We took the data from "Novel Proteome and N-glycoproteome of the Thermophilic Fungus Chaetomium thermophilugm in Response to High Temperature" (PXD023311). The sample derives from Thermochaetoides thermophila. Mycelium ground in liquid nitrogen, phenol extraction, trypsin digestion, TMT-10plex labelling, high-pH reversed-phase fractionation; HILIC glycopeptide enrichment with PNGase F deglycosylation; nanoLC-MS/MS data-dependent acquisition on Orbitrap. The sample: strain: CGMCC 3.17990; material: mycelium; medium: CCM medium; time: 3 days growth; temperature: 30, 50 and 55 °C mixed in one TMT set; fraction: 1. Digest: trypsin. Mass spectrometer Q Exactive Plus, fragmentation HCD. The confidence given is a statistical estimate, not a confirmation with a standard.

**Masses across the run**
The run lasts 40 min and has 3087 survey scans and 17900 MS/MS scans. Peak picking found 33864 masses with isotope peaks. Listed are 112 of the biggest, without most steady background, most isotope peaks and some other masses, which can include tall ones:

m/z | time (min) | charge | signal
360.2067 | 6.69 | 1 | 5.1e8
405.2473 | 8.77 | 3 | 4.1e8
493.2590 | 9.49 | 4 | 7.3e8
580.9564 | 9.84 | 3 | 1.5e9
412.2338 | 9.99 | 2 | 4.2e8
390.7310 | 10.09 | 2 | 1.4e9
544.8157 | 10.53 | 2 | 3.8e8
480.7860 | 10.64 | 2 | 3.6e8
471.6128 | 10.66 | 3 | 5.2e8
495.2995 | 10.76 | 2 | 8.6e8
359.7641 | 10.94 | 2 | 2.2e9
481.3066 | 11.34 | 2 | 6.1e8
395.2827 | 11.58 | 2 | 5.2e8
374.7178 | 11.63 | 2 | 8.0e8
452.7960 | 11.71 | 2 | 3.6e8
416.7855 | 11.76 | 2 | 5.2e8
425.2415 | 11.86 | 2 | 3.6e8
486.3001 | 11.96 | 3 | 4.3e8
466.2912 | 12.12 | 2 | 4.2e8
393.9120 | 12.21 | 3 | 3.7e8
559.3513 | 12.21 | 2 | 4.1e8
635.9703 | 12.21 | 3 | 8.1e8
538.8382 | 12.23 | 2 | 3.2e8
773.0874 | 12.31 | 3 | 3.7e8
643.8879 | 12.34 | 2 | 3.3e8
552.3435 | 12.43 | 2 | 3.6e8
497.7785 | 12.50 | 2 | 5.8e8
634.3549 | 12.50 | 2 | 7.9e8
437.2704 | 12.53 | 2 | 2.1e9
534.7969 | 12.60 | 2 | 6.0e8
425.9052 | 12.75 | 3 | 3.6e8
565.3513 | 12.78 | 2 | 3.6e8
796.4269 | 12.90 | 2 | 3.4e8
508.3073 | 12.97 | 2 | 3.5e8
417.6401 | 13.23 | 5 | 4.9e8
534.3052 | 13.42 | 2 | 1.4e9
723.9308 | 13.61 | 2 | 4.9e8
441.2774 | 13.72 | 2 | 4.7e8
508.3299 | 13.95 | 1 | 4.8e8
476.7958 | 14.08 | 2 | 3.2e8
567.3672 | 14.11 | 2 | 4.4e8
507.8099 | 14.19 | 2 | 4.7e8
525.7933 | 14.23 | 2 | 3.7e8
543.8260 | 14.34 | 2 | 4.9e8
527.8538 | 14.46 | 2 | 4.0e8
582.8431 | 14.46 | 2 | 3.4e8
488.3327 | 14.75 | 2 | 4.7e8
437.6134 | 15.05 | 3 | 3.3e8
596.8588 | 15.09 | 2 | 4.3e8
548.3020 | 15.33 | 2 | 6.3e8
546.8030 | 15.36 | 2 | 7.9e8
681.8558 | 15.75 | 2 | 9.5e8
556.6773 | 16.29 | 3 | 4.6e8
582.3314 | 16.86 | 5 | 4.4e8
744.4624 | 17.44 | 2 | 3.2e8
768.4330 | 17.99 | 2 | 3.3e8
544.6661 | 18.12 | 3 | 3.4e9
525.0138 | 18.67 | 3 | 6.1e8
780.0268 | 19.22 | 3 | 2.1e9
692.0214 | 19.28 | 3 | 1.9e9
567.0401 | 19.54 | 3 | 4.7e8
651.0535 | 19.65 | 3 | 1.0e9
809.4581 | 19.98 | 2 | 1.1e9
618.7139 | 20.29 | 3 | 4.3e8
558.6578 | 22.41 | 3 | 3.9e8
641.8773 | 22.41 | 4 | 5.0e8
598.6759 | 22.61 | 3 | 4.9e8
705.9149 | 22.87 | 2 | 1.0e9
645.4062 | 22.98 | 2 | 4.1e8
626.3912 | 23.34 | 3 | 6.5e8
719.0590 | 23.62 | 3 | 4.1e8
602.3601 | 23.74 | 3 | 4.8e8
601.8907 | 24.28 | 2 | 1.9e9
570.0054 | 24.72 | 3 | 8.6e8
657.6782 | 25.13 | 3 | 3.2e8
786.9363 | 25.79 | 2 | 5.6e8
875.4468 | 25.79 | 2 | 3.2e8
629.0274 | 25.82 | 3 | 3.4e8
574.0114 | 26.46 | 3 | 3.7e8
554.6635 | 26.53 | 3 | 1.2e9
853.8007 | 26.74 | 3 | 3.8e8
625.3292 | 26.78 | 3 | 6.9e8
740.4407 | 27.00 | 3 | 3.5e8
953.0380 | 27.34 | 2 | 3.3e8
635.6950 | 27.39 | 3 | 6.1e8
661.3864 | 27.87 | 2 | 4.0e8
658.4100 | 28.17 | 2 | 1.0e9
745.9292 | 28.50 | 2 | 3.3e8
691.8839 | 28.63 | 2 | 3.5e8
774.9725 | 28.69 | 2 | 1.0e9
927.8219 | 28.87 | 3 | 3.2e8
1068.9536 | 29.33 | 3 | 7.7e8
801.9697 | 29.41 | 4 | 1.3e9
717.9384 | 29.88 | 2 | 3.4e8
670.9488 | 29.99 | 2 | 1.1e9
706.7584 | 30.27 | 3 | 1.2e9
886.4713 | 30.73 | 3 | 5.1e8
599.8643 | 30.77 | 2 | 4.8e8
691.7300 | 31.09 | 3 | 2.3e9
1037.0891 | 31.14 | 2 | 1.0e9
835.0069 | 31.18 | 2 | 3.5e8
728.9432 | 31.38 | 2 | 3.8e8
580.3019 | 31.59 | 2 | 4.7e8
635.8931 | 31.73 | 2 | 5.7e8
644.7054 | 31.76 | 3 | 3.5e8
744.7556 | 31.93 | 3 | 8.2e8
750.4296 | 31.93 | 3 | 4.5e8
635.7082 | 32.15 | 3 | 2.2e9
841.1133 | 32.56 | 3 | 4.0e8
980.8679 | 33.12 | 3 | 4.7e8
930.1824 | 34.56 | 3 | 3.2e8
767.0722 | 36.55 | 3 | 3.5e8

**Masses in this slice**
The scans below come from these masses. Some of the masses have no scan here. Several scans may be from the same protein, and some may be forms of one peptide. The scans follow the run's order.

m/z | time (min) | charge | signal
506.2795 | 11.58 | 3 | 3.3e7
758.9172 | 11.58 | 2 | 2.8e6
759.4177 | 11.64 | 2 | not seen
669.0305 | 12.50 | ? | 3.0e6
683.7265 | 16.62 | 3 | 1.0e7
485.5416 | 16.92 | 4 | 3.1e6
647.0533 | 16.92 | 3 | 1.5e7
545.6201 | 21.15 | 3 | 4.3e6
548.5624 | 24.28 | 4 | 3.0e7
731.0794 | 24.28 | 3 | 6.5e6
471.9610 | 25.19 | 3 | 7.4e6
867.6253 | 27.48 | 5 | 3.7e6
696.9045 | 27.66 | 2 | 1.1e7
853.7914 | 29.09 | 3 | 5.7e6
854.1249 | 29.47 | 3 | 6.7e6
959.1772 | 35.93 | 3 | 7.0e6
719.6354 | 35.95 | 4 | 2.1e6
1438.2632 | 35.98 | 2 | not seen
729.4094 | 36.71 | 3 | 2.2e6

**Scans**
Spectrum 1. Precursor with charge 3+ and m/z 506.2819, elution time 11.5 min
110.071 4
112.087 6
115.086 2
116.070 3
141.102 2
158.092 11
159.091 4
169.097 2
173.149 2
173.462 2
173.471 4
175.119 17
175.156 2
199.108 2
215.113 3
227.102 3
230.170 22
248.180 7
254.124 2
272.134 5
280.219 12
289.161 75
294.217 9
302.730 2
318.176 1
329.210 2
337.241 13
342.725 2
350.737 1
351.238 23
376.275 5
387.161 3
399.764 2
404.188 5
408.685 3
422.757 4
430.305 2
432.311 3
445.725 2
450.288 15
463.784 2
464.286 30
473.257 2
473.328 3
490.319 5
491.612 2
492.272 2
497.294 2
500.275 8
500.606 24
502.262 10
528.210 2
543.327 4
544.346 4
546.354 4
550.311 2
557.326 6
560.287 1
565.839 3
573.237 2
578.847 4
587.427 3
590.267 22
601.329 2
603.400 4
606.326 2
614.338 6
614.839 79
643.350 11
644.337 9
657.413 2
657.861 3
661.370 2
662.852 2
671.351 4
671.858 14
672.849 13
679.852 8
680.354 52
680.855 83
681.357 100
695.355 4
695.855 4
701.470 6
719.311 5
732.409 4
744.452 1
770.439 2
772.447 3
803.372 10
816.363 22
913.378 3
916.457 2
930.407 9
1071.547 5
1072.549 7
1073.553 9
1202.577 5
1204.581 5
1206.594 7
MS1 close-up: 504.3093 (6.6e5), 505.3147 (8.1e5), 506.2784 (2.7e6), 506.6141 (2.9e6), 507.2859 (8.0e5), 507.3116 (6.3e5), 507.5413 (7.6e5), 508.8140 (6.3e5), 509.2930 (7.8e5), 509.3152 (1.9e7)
Putative peptide: [TMT6plex]-K[TMT6plex]NPEWDGGR (confidence 99%)
Peak annotations: 112.087 [imm R-NH3], 158.092 [y1-NH3], 159.091 [imm W], 175.119 [y1], 199.108 [internal PE-CO], 215.113 [y2-NH3], 227.102 [internal PE], 230.170 [tag ion], 272.134 [y3-NH3], 289.161 [y3], 294.217 [b1++], 342.725 [b2-NH3++], 351.238 [b2++], 387.161 [y4-NH3], 399.764 [b3++], 404.188 [y4], 408.685 [y7++], 464.286 [b4++], 500.275 [prec-H2O+++], 500.606 [prec-NH3+++], 528.210 [internal PEWD], 557.326 [b5++], 573.237 [y5-NH3], 587.427 [b1], 590.267 [y5], 606.326 [b6-NH3++], 614.839 [b6++], 643.350 [b7++], 662.852 [b8-H2O++], 671.858 [b8++], 701.470 [b2], 719.311 [y6], 816.363 [y7], 913.378 [y8-NH3], 930.407 [y8]

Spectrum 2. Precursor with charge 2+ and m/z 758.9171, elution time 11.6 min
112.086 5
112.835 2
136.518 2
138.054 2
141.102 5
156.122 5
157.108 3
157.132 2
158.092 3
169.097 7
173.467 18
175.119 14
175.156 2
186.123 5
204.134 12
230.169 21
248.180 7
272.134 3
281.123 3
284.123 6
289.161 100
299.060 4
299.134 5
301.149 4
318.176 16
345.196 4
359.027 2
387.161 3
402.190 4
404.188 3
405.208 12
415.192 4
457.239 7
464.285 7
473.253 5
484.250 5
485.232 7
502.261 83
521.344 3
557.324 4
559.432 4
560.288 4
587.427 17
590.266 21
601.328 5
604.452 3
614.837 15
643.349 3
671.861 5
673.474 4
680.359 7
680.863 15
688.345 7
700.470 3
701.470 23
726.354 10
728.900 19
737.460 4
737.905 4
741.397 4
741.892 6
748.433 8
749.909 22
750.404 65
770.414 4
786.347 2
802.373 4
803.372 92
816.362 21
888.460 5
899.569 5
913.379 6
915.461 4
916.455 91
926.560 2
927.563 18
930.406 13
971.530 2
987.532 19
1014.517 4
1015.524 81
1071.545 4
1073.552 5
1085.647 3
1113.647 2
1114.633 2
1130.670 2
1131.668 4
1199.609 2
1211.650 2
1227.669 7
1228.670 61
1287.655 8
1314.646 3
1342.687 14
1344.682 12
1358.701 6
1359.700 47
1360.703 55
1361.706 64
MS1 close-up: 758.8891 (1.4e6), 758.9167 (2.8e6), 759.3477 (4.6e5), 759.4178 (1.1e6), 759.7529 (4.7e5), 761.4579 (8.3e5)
Same neutral mass as scan 1, at another charge and at about the same time. Shared peaks include that scan's b7++, b8++, y1, y3, y4, y5, y7 and y8.
Putative peptide: [TMT6plex]-K[TMT6plex]NPEWDGGR (confidence 99%)
Peak annotations: 112.086 [imm R-NH3], 157.108 [y1-H2O], 158.092 [y1-NH3], 175.119 [y1], 230.169 [tag ion], 272.134 [y3-NH3], 289.161 [y3], 387.161 [y4-NH3], 404.188 [y4], 464.285 [b4++], 557.324 [b5++], 559.432 [a1], 587.427 [b1], 590.266 [y5], 614.837 [b6++], 643.349 [b7++], 671.861 [b8++], 673.474 [a2], 701.470 [b2], 749.909 [prec-H2O++], 750.404 [prec-NH3++], 816.362 [y7], 899.569 [a4], 913.379 [y8-NH3], 927.563 [b4], 930.406 [y8], 1085.647 [a5], 1113.647 [b5], 1211.650 [b6-NH3], 1228.670 [b6]

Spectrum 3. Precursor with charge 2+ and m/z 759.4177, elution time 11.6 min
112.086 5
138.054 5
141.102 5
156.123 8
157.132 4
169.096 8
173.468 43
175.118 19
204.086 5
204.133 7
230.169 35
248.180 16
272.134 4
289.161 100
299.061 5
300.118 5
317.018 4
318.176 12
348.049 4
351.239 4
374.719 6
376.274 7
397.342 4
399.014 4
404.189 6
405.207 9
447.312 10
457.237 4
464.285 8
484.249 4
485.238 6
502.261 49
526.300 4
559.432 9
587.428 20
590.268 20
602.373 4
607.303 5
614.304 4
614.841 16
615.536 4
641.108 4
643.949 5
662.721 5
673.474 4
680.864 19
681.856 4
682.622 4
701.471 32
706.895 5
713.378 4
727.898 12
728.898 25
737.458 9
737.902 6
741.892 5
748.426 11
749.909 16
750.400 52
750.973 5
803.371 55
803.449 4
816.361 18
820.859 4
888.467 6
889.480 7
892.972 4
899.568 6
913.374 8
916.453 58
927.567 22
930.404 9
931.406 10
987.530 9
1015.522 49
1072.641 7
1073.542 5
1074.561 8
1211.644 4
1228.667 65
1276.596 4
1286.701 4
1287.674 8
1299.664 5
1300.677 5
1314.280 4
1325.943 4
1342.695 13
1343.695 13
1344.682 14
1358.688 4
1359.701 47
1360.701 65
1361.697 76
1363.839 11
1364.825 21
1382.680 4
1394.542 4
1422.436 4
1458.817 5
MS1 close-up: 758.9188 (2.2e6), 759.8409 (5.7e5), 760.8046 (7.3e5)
Putative peptide: [TMT6plex]-K[TMT6plex]NPEWDGGR via the M+1 peak (confidence 99%)
Peak annotations: 112.086 [imm R-NH3], 175.118 [y1], 230.169 [tag ion], 272.134 [y3-NH3], 289.161 [y3], 404.189 [y4], 464.285 [b4++], 559.432 [a1], 587.428 [b1], 590.268 [y5], 614.841 [b6++], 673.474 [a2], 701.471 [b2], 749.909 [prec-H2O++], 750.400 [prec-NH3++], 816.361 [y7], 899.568 [a4], 913.374 [y8-NH3], 927.567 [b4], 930.404 [y8], 931.406 [y8 isotope], 1211.644 [b6-NH3], 1228.667 [b6], 1342.695 [b8], 1343.695 [b8 isotope]

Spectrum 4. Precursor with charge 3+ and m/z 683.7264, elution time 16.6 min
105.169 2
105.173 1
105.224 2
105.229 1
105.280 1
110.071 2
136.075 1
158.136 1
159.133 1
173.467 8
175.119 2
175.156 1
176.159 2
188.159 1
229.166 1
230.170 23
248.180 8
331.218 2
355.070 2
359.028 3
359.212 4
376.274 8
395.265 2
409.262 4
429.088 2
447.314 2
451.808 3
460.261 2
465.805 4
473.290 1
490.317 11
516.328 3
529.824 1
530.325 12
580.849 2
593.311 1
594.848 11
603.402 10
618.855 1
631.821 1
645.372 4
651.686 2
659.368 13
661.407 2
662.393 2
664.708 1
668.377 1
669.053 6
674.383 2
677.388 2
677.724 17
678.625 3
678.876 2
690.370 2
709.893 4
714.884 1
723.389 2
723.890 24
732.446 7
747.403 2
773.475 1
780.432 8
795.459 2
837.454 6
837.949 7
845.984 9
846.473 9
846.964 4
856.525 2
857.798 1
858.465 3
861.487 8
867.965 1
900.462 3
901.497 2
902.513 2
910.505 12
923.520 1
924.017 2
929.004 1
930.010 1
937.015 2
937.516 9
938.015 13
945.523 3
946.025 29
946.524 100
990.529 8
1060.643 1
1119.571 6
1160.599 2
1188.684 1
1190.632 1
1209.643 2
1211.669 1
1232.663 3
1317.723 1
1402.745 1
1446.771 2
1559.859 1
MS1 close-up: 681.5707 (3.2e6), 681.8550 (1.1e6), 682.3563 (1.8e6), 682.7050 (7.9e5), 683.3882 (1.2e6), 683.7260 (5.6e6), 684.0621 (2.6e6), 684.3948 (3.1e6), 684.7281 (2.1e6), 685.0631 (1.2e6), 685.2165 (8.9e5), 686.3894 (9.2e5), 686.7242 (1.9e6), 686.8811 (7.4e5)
Putative peptide: [TMT6plex]-ETK[TMT6plex]IEEEELNK[TMT6plex] (confidence 99%)
Peak annotations: 230.170 [tag ion], 331.218 [a1], 359.212 [b1], 376.274 [y1], 409.262 [b3++], 460.261 [b2], 465.805 [b4++], 473.290 [y2-NH3], 490.317 [y2], 530.325 [b5++], 594.848 [b6++], 603.402 [y3], 659.368 [b7++], 677.724 [prec-H2O+++], 714.884 [b8-H2O++], 723.890 [b8++], 732.446 [y4], 780.432 [b9++], 795.459 [y9++], 837.454 [b10++], 837.949 [b10++ isotope], 845.984 [y10++], 861.487 [y5], 990.529 [y6], 1119.571 [y7], 1188.684 [b6], 1232.663 [y8], 1317.723 [b7], 1446.771 [b8], 1559.859 [b9]

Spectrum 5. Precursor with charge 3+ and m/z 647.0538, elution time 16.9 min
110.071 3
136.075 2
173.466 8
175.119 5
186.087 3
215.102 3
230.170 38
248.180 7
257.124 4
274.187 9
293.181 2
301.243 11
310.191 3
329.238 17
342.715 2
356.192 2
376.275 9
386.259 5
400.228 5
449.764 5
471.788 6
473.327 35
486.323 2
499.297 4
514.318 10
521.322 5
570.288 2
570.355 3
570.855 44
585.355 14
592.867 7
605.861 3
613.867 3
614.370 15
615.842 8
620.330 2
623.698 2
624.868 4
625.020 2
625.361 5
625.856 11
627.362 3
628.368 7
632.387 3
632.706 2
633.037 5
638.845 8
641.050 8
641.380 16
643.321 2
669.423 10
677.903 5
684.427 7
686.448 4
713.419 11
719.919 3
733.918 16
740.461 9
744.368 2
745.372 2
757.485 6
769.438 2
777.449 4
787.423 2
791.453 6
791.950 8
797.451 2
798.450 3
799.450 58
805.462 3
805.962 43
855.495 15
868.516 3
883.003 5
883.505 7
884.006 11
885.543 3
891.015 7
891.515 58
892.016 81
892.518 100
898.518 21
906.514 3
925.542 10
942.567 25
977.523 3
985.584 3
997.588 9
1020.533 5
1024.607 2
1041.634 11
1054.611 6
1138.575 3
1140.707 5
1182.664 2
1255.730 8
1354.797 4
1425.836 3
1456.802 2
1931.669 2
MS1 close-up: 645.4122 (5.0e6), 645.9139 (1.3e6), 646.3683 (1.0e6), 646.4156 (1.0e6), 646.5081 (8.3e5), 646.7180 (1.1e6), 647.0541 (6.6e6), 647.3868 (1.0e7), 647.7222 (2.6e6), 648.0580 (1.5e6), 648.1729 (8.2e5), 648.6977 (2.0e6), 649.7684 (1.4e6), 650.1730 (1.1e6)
Putative peptide: [TMT6plex]-VGQAVDVVGQAGRPK[TMT6plex] (confidence 99%)
Peak annotations: 186.087 [internal GQ], 215.102 [internal VD], 230.170 [tag ion], 257.124 [internal GQA], 301.243 [a1], 329.238 [b1], 356.192 [internal GQAV], 376.275 [y1], 386.259 [b2], 471.788 [y7++], 473.327 [y2], 486.323 [a3], 514.318 [b3], 521.322 [y8++], 570.855 [y9++], 585.355 [b4], 628.368 [y10++], 641.050 [prec-H2O+++], 641.380 [prec-NH3+++], 669.423 [y4-NH3], 677.903 [y11++], 684.427 [b5], 686.448 [y4], 713.419 [y12++], 733.918 [b13++], 740.461 [y5-NH3], 757.485 [y5], 777.449 [y13++], 797.451 [y14-NH3++], 799.450 [b6], 805.962 [y14++], 868.516 [y6-NH3], 885.543 [y6], 898.518 [b7], 925.542 [y7-NH3], 942.567 [y7], 997.588 [b8], 1024.607 [y8-NH3], 1041.634 [y8], 1054.611 [b9], 1140.707 [y9], 1182.664 [b10], 1255.730 [y10], 1354.797 [y11], 1425.836 [y12]

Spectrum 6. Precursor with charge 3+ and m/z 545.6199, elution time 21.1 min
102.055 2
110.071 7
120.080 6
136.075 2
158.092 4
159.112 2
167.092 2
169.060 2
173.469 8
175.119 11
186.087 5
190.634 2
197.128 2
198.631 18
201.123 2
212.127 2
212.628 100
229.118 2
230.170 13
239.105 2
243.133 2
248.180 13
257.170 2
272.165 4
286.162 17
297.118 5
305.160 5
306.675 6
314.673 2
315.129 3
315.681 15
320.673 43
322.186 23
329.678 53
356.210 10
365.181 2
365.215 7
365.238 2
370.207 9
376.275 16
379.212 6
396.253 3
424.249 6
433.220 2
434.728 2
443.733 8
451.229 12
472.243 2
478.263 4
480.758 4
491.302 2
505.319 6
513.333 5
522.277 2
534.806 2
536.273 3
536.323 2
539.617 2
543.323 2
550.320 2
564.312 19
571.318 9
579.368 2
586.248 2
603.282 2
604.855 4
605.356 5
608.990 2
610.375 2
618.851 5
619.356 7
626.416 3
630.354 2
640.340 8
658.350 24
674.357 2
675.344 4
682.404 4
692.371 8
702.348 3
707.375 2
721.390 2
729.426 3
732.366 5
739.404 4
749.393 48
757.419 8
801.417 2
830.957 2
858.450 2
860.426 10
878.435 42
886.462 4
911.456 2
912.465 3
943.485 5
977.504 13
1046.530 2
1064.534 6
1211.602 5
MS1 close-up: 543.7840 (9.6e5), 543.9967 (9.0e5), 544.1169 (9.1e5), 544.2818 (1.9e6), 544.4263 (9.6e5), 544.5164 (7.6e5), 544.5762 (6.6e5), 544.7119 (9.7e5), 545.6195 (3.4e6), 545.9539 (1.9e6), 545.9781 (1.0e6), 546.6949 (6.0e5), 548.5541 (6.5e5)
Putative peptide: [TMT6plex]-H[Carbamidomethyl]FSVEGQLEFR (confidence 90%)
Peak annotations: 102.055 [imm E], 110.071 [imm H], 120.080 [imm F], 158.092 [y1-NH3], 175.119 [y1], 186.087 [internal GQ], 201.123 [internal VE-CO], 212.628 [b1++], 229.118 [internal VE], 230.170 [tag ion], 243.133 [internal LE], 286.162 [b2++], 297.118 [internal EGQ-H2O], 305.160 [y2-NH3], 315.129 [internal EGQ], 320.673 [b3-H2O++], 322.186 [y2], 329.678 [b3++], 370.207 [b4-H2O++], 379.212 [b4++], 396.253 [a1], 424.249 [b1], 433.220 [y3-H2O], 434.728 [b5-H2O++], 443.733 [b5++], 451.229 [y3], 472.243 [b6++], 536.273 [b7++], 539.617 [prec-H2O+++], 543.323 [a2], 564.312 [y4], 571.318 [b2], 630.354 [a3], 640.340 [b3-H2O], 658.350 [b3], 674.357 [y5-H2O], 675.344 [y5-NH3], 692.371 [y5], 729.426 [a4], 732.366 [y6-NH3], 739.404 [b4-H2O], 749.393 [y6], 757.419 [b4], 860.426 [y7-H2O], 878.435 [y7], 886.462 [b5], 943.485 [b6], 977.504 [y8], 1046.530 [y9-H2O], 1064.534 [y9], 1211.602 [y10]

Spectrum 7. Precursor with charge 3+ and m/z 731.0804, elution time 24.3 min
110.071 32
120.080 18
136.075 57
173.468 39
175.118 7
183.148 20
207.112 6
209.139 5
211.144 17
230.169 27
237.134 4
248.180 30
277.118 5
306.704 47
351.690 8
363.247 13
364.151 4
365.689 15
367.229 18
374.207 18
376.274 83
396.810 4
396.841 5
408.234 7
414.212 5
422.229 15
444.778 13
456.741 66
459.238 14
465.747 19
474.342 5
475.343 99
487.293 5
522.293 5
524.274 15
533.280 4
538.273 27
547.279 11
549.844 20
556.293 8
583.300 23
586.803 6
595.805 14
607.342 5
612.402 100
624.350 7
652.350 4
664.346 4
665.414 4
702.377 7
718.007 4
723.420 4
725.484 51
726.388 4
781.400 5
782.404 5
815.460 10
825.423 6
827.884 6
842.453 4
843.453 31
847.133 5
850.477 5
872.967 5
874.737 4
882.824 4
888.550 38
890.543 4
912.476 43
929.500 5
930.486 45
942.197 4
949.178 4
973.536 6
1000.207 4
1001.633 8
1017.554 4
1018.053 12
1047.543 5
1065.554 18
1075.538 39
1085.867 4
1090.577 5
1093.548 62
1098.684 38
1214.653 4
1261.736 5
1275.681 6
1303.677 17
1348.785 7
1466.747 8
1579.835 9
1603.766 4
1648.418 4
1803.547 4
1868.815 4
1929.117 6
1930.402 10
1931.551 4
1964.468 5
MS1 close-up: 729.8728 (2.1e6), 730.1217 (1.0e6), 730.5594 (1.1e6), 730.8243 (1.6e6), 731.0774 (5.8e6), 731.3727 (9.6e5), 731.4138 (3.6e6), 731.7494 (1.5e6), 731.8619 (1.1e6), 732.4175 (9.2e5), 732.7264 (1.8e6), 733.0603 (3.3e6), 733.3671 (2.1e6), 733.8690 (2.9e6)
Putative peptide: [TMT6plex]-HSEFISYPIYLHVK[TMT6plex] (confidence 99%)
Peak annotations: 110.071 [imm H], 120.080 [imm F], 136.075 [imm Y], 183.148 [internal PI-CO], 209.139 [internal HV-CO], 211.144 [internal PI], 230.169 [tag ion], 237.134 [internal HV], 277.118 [internal EF], 306.704 [y3++], 363.247 [y4++], 364.151 [internal SEF], 365.689 [b4++], 367.229 [b1], 374.207 [internal YPI], 376.274 [y1], 414.212 [internal YLH], 422.229 [b5++], 444.778 [y5++], 456.741 [b6-H2O++], 465.747 [b6++], 475.343 [y2], 487.293 [internal PIYL], 538.273 [b7-H2O++], 547.279 [b7++], 549.844 [y7++], 583.300 [b3], 586.803 [b8-H2O++], 595.805 [b8++], 612.402 [y3], 624.350 [internal PIYLH], 652.350 [b9++], 723.420 [internal PIYLHV], 725.484 [y4], 815.460 [a5], 843.453 [b5], 888.550 [y5], 912.476 [b6-H2O], 930.486 [b6], 1001.633 [y6], 1065.554 [a7], 1075.538 [b7-H2O], 1093.548 [b7], 1098.684 [y7], 1261.736 [y8], 1303.677 [b9], 1348.785 [y9], 1466.747 [b10], 1579.835 [b11]

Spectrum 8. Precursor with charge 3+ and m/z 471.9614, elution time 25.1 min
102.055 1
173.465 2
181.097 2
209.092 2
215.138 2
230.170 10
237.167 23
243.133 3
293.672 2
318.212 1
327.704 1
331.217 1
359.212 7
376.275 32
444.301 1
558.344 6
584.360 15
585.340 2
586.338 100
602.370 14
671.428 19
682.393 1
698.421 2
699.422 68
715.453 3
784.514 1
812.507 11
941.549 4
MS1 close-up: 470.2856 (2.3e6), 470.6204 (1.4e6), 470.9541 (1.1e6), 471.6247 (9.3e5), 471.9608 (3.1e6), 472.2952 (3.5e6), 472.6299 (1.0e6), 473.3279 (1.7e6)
Putative peptide: [TMT6plex]-ELNILEPK[TMT6plex] (confidence 99%)
Peak annotations: 102.055 [imm E], 215.138 [internal LE-CO], 230.170 [tag ion], 237.167 [y2++], 243.133 [internal LE], 331.217 [a1], 359.212 [b1], 376.275 [y1], 444.301 [a2], 558.344 [a3], 584.360 [y3-H2O], 585.340 [y3-NH3], 586.338 [b3], 602.370 [y3], 671.428 [a4], 682.393 [b4-NH3], 698.421 [y4-NH3], 699.422 [b4], 715.453 [y4], 784.514 [a5], 812.507 [b5], 941.549 [b6]

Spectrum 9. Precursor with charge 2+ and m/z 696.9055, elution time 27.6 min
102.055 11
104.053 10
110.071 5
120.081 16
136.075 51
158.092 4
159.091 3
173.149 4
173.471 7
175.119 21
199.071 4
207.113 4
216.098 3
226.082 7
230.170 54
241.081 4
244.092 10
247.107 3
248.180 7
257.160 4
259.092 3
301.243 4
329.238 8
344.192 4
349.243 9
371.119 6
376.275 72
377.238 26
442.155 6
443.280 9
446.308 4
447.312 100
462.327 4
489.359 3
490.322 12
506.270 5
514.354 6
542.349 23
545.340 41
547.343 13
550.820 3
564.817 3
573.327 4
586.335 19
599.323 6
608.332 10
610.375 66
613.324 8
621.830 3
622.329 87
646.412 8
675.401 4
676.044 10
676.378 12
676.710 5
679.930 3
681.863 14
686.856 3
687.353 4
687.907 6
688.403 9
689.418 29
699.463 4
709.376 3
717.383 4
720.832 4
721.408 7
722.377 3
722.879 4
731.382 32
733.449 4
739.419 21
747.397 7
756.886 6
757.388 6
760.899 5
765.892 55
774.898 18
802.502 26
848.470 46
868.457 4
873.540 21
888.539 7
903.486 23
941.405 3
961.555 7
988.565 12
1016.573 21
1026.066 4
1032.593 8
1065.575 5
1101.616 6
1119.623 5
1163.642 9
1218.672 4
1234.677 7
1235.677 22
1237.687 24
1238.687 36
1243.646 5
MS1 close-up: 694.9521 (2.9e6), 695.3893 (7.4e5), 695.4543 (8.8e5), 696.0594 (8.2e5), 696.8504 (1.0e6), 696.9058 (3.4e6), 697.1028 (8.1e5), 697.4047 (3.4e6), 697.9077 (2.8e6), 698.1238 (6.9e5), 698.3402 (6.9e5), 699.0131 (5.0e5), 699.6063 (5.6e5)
Putative peptide: [TMT6plex]-FIGVSDLASVR (confidence 99%)
Peak annotations: 120.081 [imm F], 158.092 [y1-NH3], 175.119 [y1], 230.170 [tag ion], 257.160 [y2-NH3], 344.192 [y3-NH3], 349.243 [a1], 377.238 [b1], 462.327 [a2], 490.322 [b2], 545.340 [y5], 547.343 [b3], 646.412 [b4], 733.449 [b5], 747.397 [y7], 848.470 [b6], 903.486 [y9], 961.555 [b7], 1016.573 [y10], 1032.593 [b8], 1101.616 [b9-H2O], 1119.623 [b9]

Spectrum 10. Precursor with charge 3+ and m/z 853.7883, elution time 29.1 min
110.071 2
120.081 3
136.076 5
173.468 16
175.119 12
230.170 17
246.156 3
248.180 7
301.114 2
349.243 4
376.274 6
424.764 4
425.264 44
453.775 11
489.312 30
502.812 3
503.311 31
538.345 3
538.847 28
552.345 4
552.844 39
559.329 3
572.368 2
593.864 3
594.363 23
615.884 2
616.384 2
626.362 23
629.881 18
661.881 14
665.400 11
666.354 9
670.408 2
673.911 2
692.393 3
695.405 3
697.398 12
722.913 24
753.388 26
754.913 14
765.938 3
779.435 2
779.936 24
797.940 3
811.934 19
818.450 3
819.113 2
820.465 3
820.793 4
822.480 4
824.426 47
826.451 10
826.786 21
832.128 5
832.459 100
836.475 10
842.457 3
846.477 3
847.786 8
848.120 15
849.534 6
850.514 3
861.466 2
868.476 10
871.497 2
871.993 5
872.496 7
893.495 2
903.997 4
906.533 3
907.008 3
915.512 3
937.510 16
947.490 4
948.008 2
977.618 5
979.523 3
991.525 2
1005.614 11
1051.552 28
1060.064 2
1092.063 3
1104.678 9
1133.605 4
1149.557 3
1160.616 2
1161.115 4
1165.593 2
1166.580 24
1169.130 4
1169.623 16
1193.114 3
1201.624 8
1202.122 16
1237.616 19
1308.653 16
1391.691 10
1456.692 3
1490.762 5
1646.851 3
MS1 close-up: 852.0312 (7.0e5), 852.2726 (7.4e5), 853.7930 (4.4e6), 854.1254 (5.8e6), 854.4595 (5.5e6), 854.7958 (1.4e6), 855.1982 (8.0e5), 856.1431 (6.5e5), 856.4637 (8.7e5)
Putative peptide: [TMT6plex]-FK[TMT6plex]DGVVM[Oxidation]AADNLASYGSLAR (confidence 99%)
Peak annotations: 120.081 [imm F], 136.076 [imm Y], 175.119 [y1], 230.170 [tag ion], 246.156 [y2], 301.114 [internal ADN], 349.243 [a1], 425.264 [b3++], 453.775 [b4++], 503.311 [b5++], 552.844 [b6++], 626.362 [b7++], 661.881 [b8++], 666.354 [y6], 697.398 [b9++], 753.388 [y7], 754.913 [b10++], 811.934 [b11++], 824.426 [y8], 832.459 [prec-CH4SO+++], 847.786 [prec-H2O+++], 848.120 [prec-NH3+++], 868.476 [b12++], 903.997 [b13++], 937.510 [y9], 977.618 [a5], 1005.614 [b5], 1051.552 [y10], 1060.064 [y19-CH4SO++], 1092.063 [y19++], 1104.678 [b6], 1149.557 [y11-NH3], 1166.580 [y11], 1237.616 [y12], 1308.653 [y13], 1391.691 [y14-CH4SO], 1490.762 [y15-CH4SO], 1646.851 [y17-CH4SO]

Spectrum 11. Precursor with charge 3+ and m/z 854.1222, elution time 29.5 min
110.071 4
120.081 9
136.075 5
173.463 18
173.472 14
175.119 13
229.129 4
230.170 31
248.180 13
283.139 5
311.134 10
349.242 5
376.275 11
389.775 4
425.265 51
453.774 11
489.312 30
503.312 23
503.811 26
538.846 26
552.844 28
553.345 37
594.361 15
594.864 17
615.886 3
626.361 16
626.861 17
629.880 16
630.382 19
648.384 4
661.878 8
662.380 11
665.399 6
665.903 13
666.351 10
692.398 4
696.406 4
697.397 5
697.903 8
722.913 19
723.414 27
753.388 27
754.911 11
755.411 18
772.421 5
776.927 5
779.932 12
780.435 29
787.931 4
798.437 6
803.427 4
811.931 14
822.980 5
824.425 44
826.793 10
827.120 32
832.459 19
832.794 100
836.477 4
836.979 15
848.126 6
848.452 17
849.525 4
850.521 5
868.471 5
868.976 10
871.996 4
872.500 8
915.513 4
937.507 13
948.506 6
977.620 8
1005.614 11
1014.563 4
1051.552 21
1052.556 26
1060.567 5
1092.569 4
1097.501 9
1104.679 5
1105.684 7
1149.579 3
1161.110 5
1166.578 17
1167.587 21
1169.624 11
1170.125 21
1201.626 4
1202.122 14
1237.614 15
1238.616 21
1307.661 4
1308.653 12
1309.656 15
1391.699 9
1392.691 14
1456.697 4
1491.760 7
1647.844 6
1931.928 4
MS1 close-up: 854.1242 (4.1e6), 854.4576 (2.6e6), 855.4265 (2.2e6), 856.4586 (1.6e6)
Putative peptide: [TMT6plex]-FK[TMT6plex]DGVVM[Oxidation]AADNLASYGSLAR via the M+1 peak (confidence 90%)
Peak annotations: 120.081 [imm F], 136.075 [imm Y], 175.119 [y1], 229.129 [y2-NH3], 230.170 [tag ion], 349.242 [a1], 425.265 [b3++], 453.774 [b4++], 503.312 [b5++], 503.811 [b5++ isotope], 552.844 [b6++], 553.345 [b6++ isotope], 626.361 [b7++], 626.861 [b7++ isotope], 661.878 [b8++], 662.380 [b8++ isotope], 666.351 [y6], 697.397 [b9++], 697.903 [b9++ isotope], 753.388 [y7], 754.911 [b10++], 755.411 [b10++ isotope], 803.427 [b11-NH3++], 811.931 [b11++], 824.425 [y8], 832.459 [prec-CH4SO+++], 832.794 [prec-CH4SO+++ isotope], 849.525 [b3], 850.521 [b3 isotope], 868.471 [b12++], 868.976 [b12++ isotope], 937.507 [y9], 977.620 [a5], 1005.614 [b5], 1051.552 [y10], 1052.556 [y10 isotope], 1104.679 [b6], 1105.684 [b6 isotope], 1166.578 [y11], 1167.587 [y11 isotope], 1237.614 [y12], 1238.616 [y12 isotope], 1308.653 [y13], 1309.656 [y13 isotope]

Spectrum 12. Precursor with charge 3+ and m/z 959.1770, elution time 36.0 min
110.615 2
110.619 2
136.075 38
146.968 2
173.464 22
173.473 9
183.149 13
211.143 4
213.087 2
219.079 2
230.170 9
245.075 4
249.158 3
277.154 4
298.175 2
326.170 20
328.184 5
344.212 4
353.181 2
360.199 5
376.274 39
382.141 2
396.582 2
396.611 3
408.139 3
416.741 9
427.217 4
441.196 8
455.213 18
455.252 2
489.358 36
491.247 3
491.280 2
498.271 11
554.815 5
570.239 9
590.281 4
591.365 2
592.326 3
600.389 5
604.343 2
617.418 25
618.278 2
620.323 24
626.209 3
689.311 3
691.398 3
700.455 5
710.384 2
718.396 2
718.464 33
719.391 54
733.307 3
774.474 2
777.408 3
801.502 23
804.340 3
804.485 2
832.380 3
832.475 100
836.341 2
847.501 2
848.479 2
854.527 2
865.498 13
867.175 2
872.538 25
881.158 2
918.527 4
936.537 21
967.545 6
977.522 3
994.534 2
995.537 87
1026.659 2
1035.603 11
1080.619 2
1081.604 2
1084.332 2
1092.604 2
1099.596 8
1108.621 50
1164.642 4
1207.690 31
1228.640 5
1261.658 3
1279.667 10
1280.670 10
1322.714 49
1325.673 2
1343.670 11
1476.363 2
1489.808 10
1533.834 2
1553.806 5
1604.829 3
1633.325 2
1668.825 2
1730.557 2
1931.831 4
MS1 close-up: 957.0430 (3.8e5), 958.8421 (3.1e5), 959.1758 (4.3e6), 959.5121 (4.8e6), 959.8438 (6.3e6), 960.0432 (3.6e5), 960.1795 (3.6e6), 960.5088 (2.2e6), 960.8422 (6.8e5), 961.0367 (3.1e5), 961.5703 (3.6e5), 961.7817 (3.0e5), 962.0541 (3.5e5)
Putative peptide: [TMT6plex]-NFEVLYLVDPIDEYAM[Oxidation]TQLK[TMT6plex] (confidence 99%)
Peak annotations: 136.075 [imm Y], 183.149 [internal PI-CO], 211.143 [internal PI], 213.087 [internal DP], 219.079 [internal AM[Oxidation]], 230.170 [tag ion], 245.075 [internal DE], 249.158 [internal LY-CO], 277.154 [internal LY], 326.170 [internal DPI], 328.184 [internal LVD], 344.212 [b1], 376.274 [y1], 382.141 [internal YAM[Oxidation]], 408.139 [internal DEY], 441.196 [internal DPID], 455.213 [internal PIDE], 489.358 [y2], 491.247 [internal YLVD], 491.280 [b2], 592.326 [a3], 600.389 [y3-NH3], 617.418 [y3], 618.278 [internal PIDEY], 620.323 [b3], 689.311 [internal PIDEYA], 691.398 [a4], 700.455 [y4-H2O], 718.464 [y4], 719.391 [b4], 777.408 [y11++], 801.502 [y5-CH4SO], 804.485 [a5], 832.475 [b5], 848.479 [y5-NH3], 865.498 [y5], 872.538 [y6-CH4SO], 918.527 [y6-H2O], 936.537 [y6], 967.545 [a6], 977.522 [b6-H2O], 995.537 [b6], 1035.603 [y7-CH4SO], 1099.596 [y7], 1108.621 [b7], 1164.642 [y8-CH4SO], 1207.690 [b8], 1228.640 [y8], 1279.667 [y9-CH4SO], 1280.670 [y9-CH4SO isotope], 1322.714 [b9], 1343.670 [y9], 1489.808 [y11-CH4SO], 1553.806 [y11], 1604.829 [y12-CH4SO], 1668.825 [y12]

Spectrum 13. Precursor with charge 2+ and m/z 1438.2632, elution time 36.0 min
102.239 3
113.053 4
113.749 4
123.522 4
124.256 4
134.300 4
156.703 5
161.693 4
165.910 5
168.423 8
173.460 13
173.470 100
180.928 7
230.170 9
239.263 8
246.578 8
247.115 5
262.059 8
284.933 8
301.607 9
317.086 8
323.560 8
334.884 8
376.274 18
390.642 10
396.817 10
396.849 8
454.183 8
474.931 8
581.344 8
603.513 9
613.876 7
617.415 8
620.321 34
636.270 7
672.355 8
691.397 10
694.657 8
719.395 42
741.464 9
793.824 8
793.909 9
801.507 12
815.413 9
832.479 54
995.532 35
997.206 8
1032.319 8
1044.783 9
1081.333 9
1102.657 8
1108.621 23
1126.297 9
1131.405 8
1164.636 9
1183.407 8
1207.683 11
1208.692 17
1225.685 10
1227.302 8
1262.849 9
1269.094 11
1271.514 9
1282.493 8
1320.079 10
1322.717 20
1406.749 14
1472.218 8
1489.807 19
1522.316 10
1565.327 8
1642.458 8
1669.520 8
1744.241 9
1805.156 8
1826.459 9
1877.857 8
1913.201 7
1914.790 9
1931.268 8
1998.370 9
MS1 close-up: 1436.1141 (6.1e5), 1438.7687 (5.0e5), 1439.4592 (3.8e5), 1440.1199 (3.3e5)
The same neutral mass as scan 12, in a different charge state and at about the same time. Shared peaks include that scan's b4, b5, b6, b7, b8, b9, y1 and y3.
Putative peptide: [TMT6plex]-NFEVLYLVDPIDEYAM[Oxidation]TQLK[TMT6plex] (confidence 90%)
Peak annotations: 230.170 [tag ion], 376.274 [y1], 617.415 [y3], 620.321 [b3], 691.397 [a4], 719.395 [b4], 832.479 [b5], 995.532 [b6], 1108.621 [b7], 1164.636 [y8-CH4SO], 1207.683 [b8], 1322.717 [b9], 1489.807 [y11-CH4SO]

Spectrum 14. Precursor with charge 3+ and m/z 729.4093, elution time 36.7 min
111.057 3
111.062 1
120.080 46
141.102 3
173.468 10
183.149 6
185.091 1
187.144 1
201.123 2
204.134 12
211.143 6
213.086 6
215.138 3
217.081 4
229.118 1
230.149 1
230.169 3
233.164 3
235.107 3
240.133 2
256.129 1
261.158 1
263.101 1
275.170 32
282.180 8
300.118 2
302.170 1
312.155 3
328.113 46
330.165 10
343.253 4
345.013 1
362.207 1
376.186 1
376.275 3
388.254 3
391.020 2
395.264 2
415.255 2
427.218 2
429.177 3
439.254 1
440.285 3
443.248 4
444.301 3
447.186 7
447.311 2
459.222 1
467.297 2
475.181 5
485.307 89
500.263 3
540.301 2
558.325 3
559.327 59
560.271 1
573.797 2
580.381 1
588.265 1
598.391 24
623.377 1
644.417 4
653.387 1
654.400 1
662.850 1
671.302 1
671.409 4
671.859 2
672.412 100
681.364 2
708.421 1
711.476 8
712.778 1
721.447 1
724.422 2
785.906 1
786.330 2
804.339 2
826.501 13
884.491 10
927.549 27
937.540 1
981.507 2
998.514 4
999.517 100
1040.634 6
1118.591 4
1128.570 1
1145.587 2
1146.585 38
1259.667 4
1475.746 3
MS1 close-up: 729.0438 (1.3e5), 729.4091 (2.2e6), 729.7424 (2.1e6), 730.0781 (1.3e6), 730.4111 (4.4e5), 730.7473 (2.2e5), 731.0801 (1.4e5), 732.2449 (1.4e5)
Putative peptide: none found

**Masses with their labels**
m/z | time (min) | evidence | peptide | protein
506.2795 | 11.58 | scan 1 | [TMT6plex]-K[TMT6plex]NPEWDGGR | 26S proteasome regulatory subunit RPN1 (G0S5K9)
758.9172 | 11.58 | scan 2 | [TMT6plex]-K[TMT6plex]NPEWDGGR | 26S proteasome regulatory subunit RPN1 (G0S5K9)
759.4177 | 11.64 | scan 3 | [TMT6plex]-K[TMT6plex]NPEWDGGR via the M+1 peak | 26S proteasome regulatory subunit RPN1 (G0S5K9)
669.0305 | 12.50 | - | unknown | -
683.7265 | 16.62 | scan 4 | [TMT6plex]-ETK[TMT6plex]IEEEELNK[TMT6plex] | Heat shock protein hsp90-like protein (G0SH15)
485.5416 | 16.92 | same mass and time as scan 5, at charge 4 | [TMT6plex]-VGQAVDVVGQAGRPK[TMT6plex] | 26S proteasome regulatory subunit RPN1 (G0S5K9)
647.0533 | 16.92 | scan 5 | [TMT6plex]-VGQAVDVVGQAGRPK[TMT6plex] | 26S proteasome regulatory subunit RPN1 (G0S5K9)
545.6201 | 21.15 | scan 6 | [TMT6plex]-H[Carbamidomethyl]FSVEGQLEFR | Heat shock protein hsp90-like protein (G0SH15)
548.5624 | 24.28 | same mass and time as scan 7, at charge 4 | [TMT6plex]-HSEFISYPIYLHVK[TMT6plex] | Heat shock protein hsp90-like protein (G0SH15)
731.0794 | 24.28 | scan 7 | [TMT6plex]-HSEFISYPIYLHVK[TMT6plex] | Heat shock protein hsp90-like protein (G0SH15)
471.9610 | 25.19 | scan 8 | [TMT6plex]-ELNILEPK[TMT6plex] | 26S proteasome regulatory subunit RPN1 (G0S5K9)
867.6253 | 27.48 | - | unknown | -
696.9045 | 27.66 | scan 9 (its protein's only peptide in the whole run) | [TMT6plex]-FIGVSDLASVR | Putative oxysterol binding protein (G0S2I9) (rests on one peptide)
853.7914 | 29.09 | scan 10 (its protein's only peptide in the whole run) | [TMT6plex]-FK[TMT6plex]DGVVM[Oxidation]AADNLASYGSLAR | Proteasome subunit beta (G0RZP8) (rests on one peptide)
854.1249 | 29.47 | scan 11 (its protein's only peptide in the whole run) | [TMT6plex]-FK[TMT6plex]DGVVM[Oxidation]AADNLASYGSLAR via the M+1 peak | Proteasome subunit beta (G0RZP8) (rests on one peptide)
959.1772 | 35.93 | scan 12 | [TMT6plex]-NFEVLYLVDPIDEYAM[Oxidation]TQLK[TMT6plex] | Heat shock protein hsp90-like protein (G0SH15)
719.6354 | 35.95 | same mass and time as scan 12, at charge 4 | [TMT6plex]-NFEVLYLVDPIDEYAM[Oxidation]TQLK[TMT6plex] | Heat shock protein hsp90-like protein (G0SH15)
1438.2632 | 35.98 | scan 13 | [TMT6plex]-NFEVLYLVDPIDEYAM[Oxidation]TQLK[TMT6plex] | Heat shock protein hsp90-like protein (G0SH15)
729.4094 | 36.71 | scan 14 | unknown | -

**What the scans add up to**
- Scans 1, 2, 3, 5 and 8: 3 peptides of 26S proteasome regulatory subunit RPN1 (CTHT_0033320, G0S5K9, Chaetomium thermophilum). These scans cover residues 341-348, 838-852 and 894-902 of its 902 residues.
- Scans 4, 6, 7, 12 and 13: 4 peptides of Heat shock protein hsp90-like protein (CTHT_0068330, G0SH15, Chaetomium thermophilum). These scans cover residues 198-211, 263-273, 309-319 and 496-515 of its 709 residues.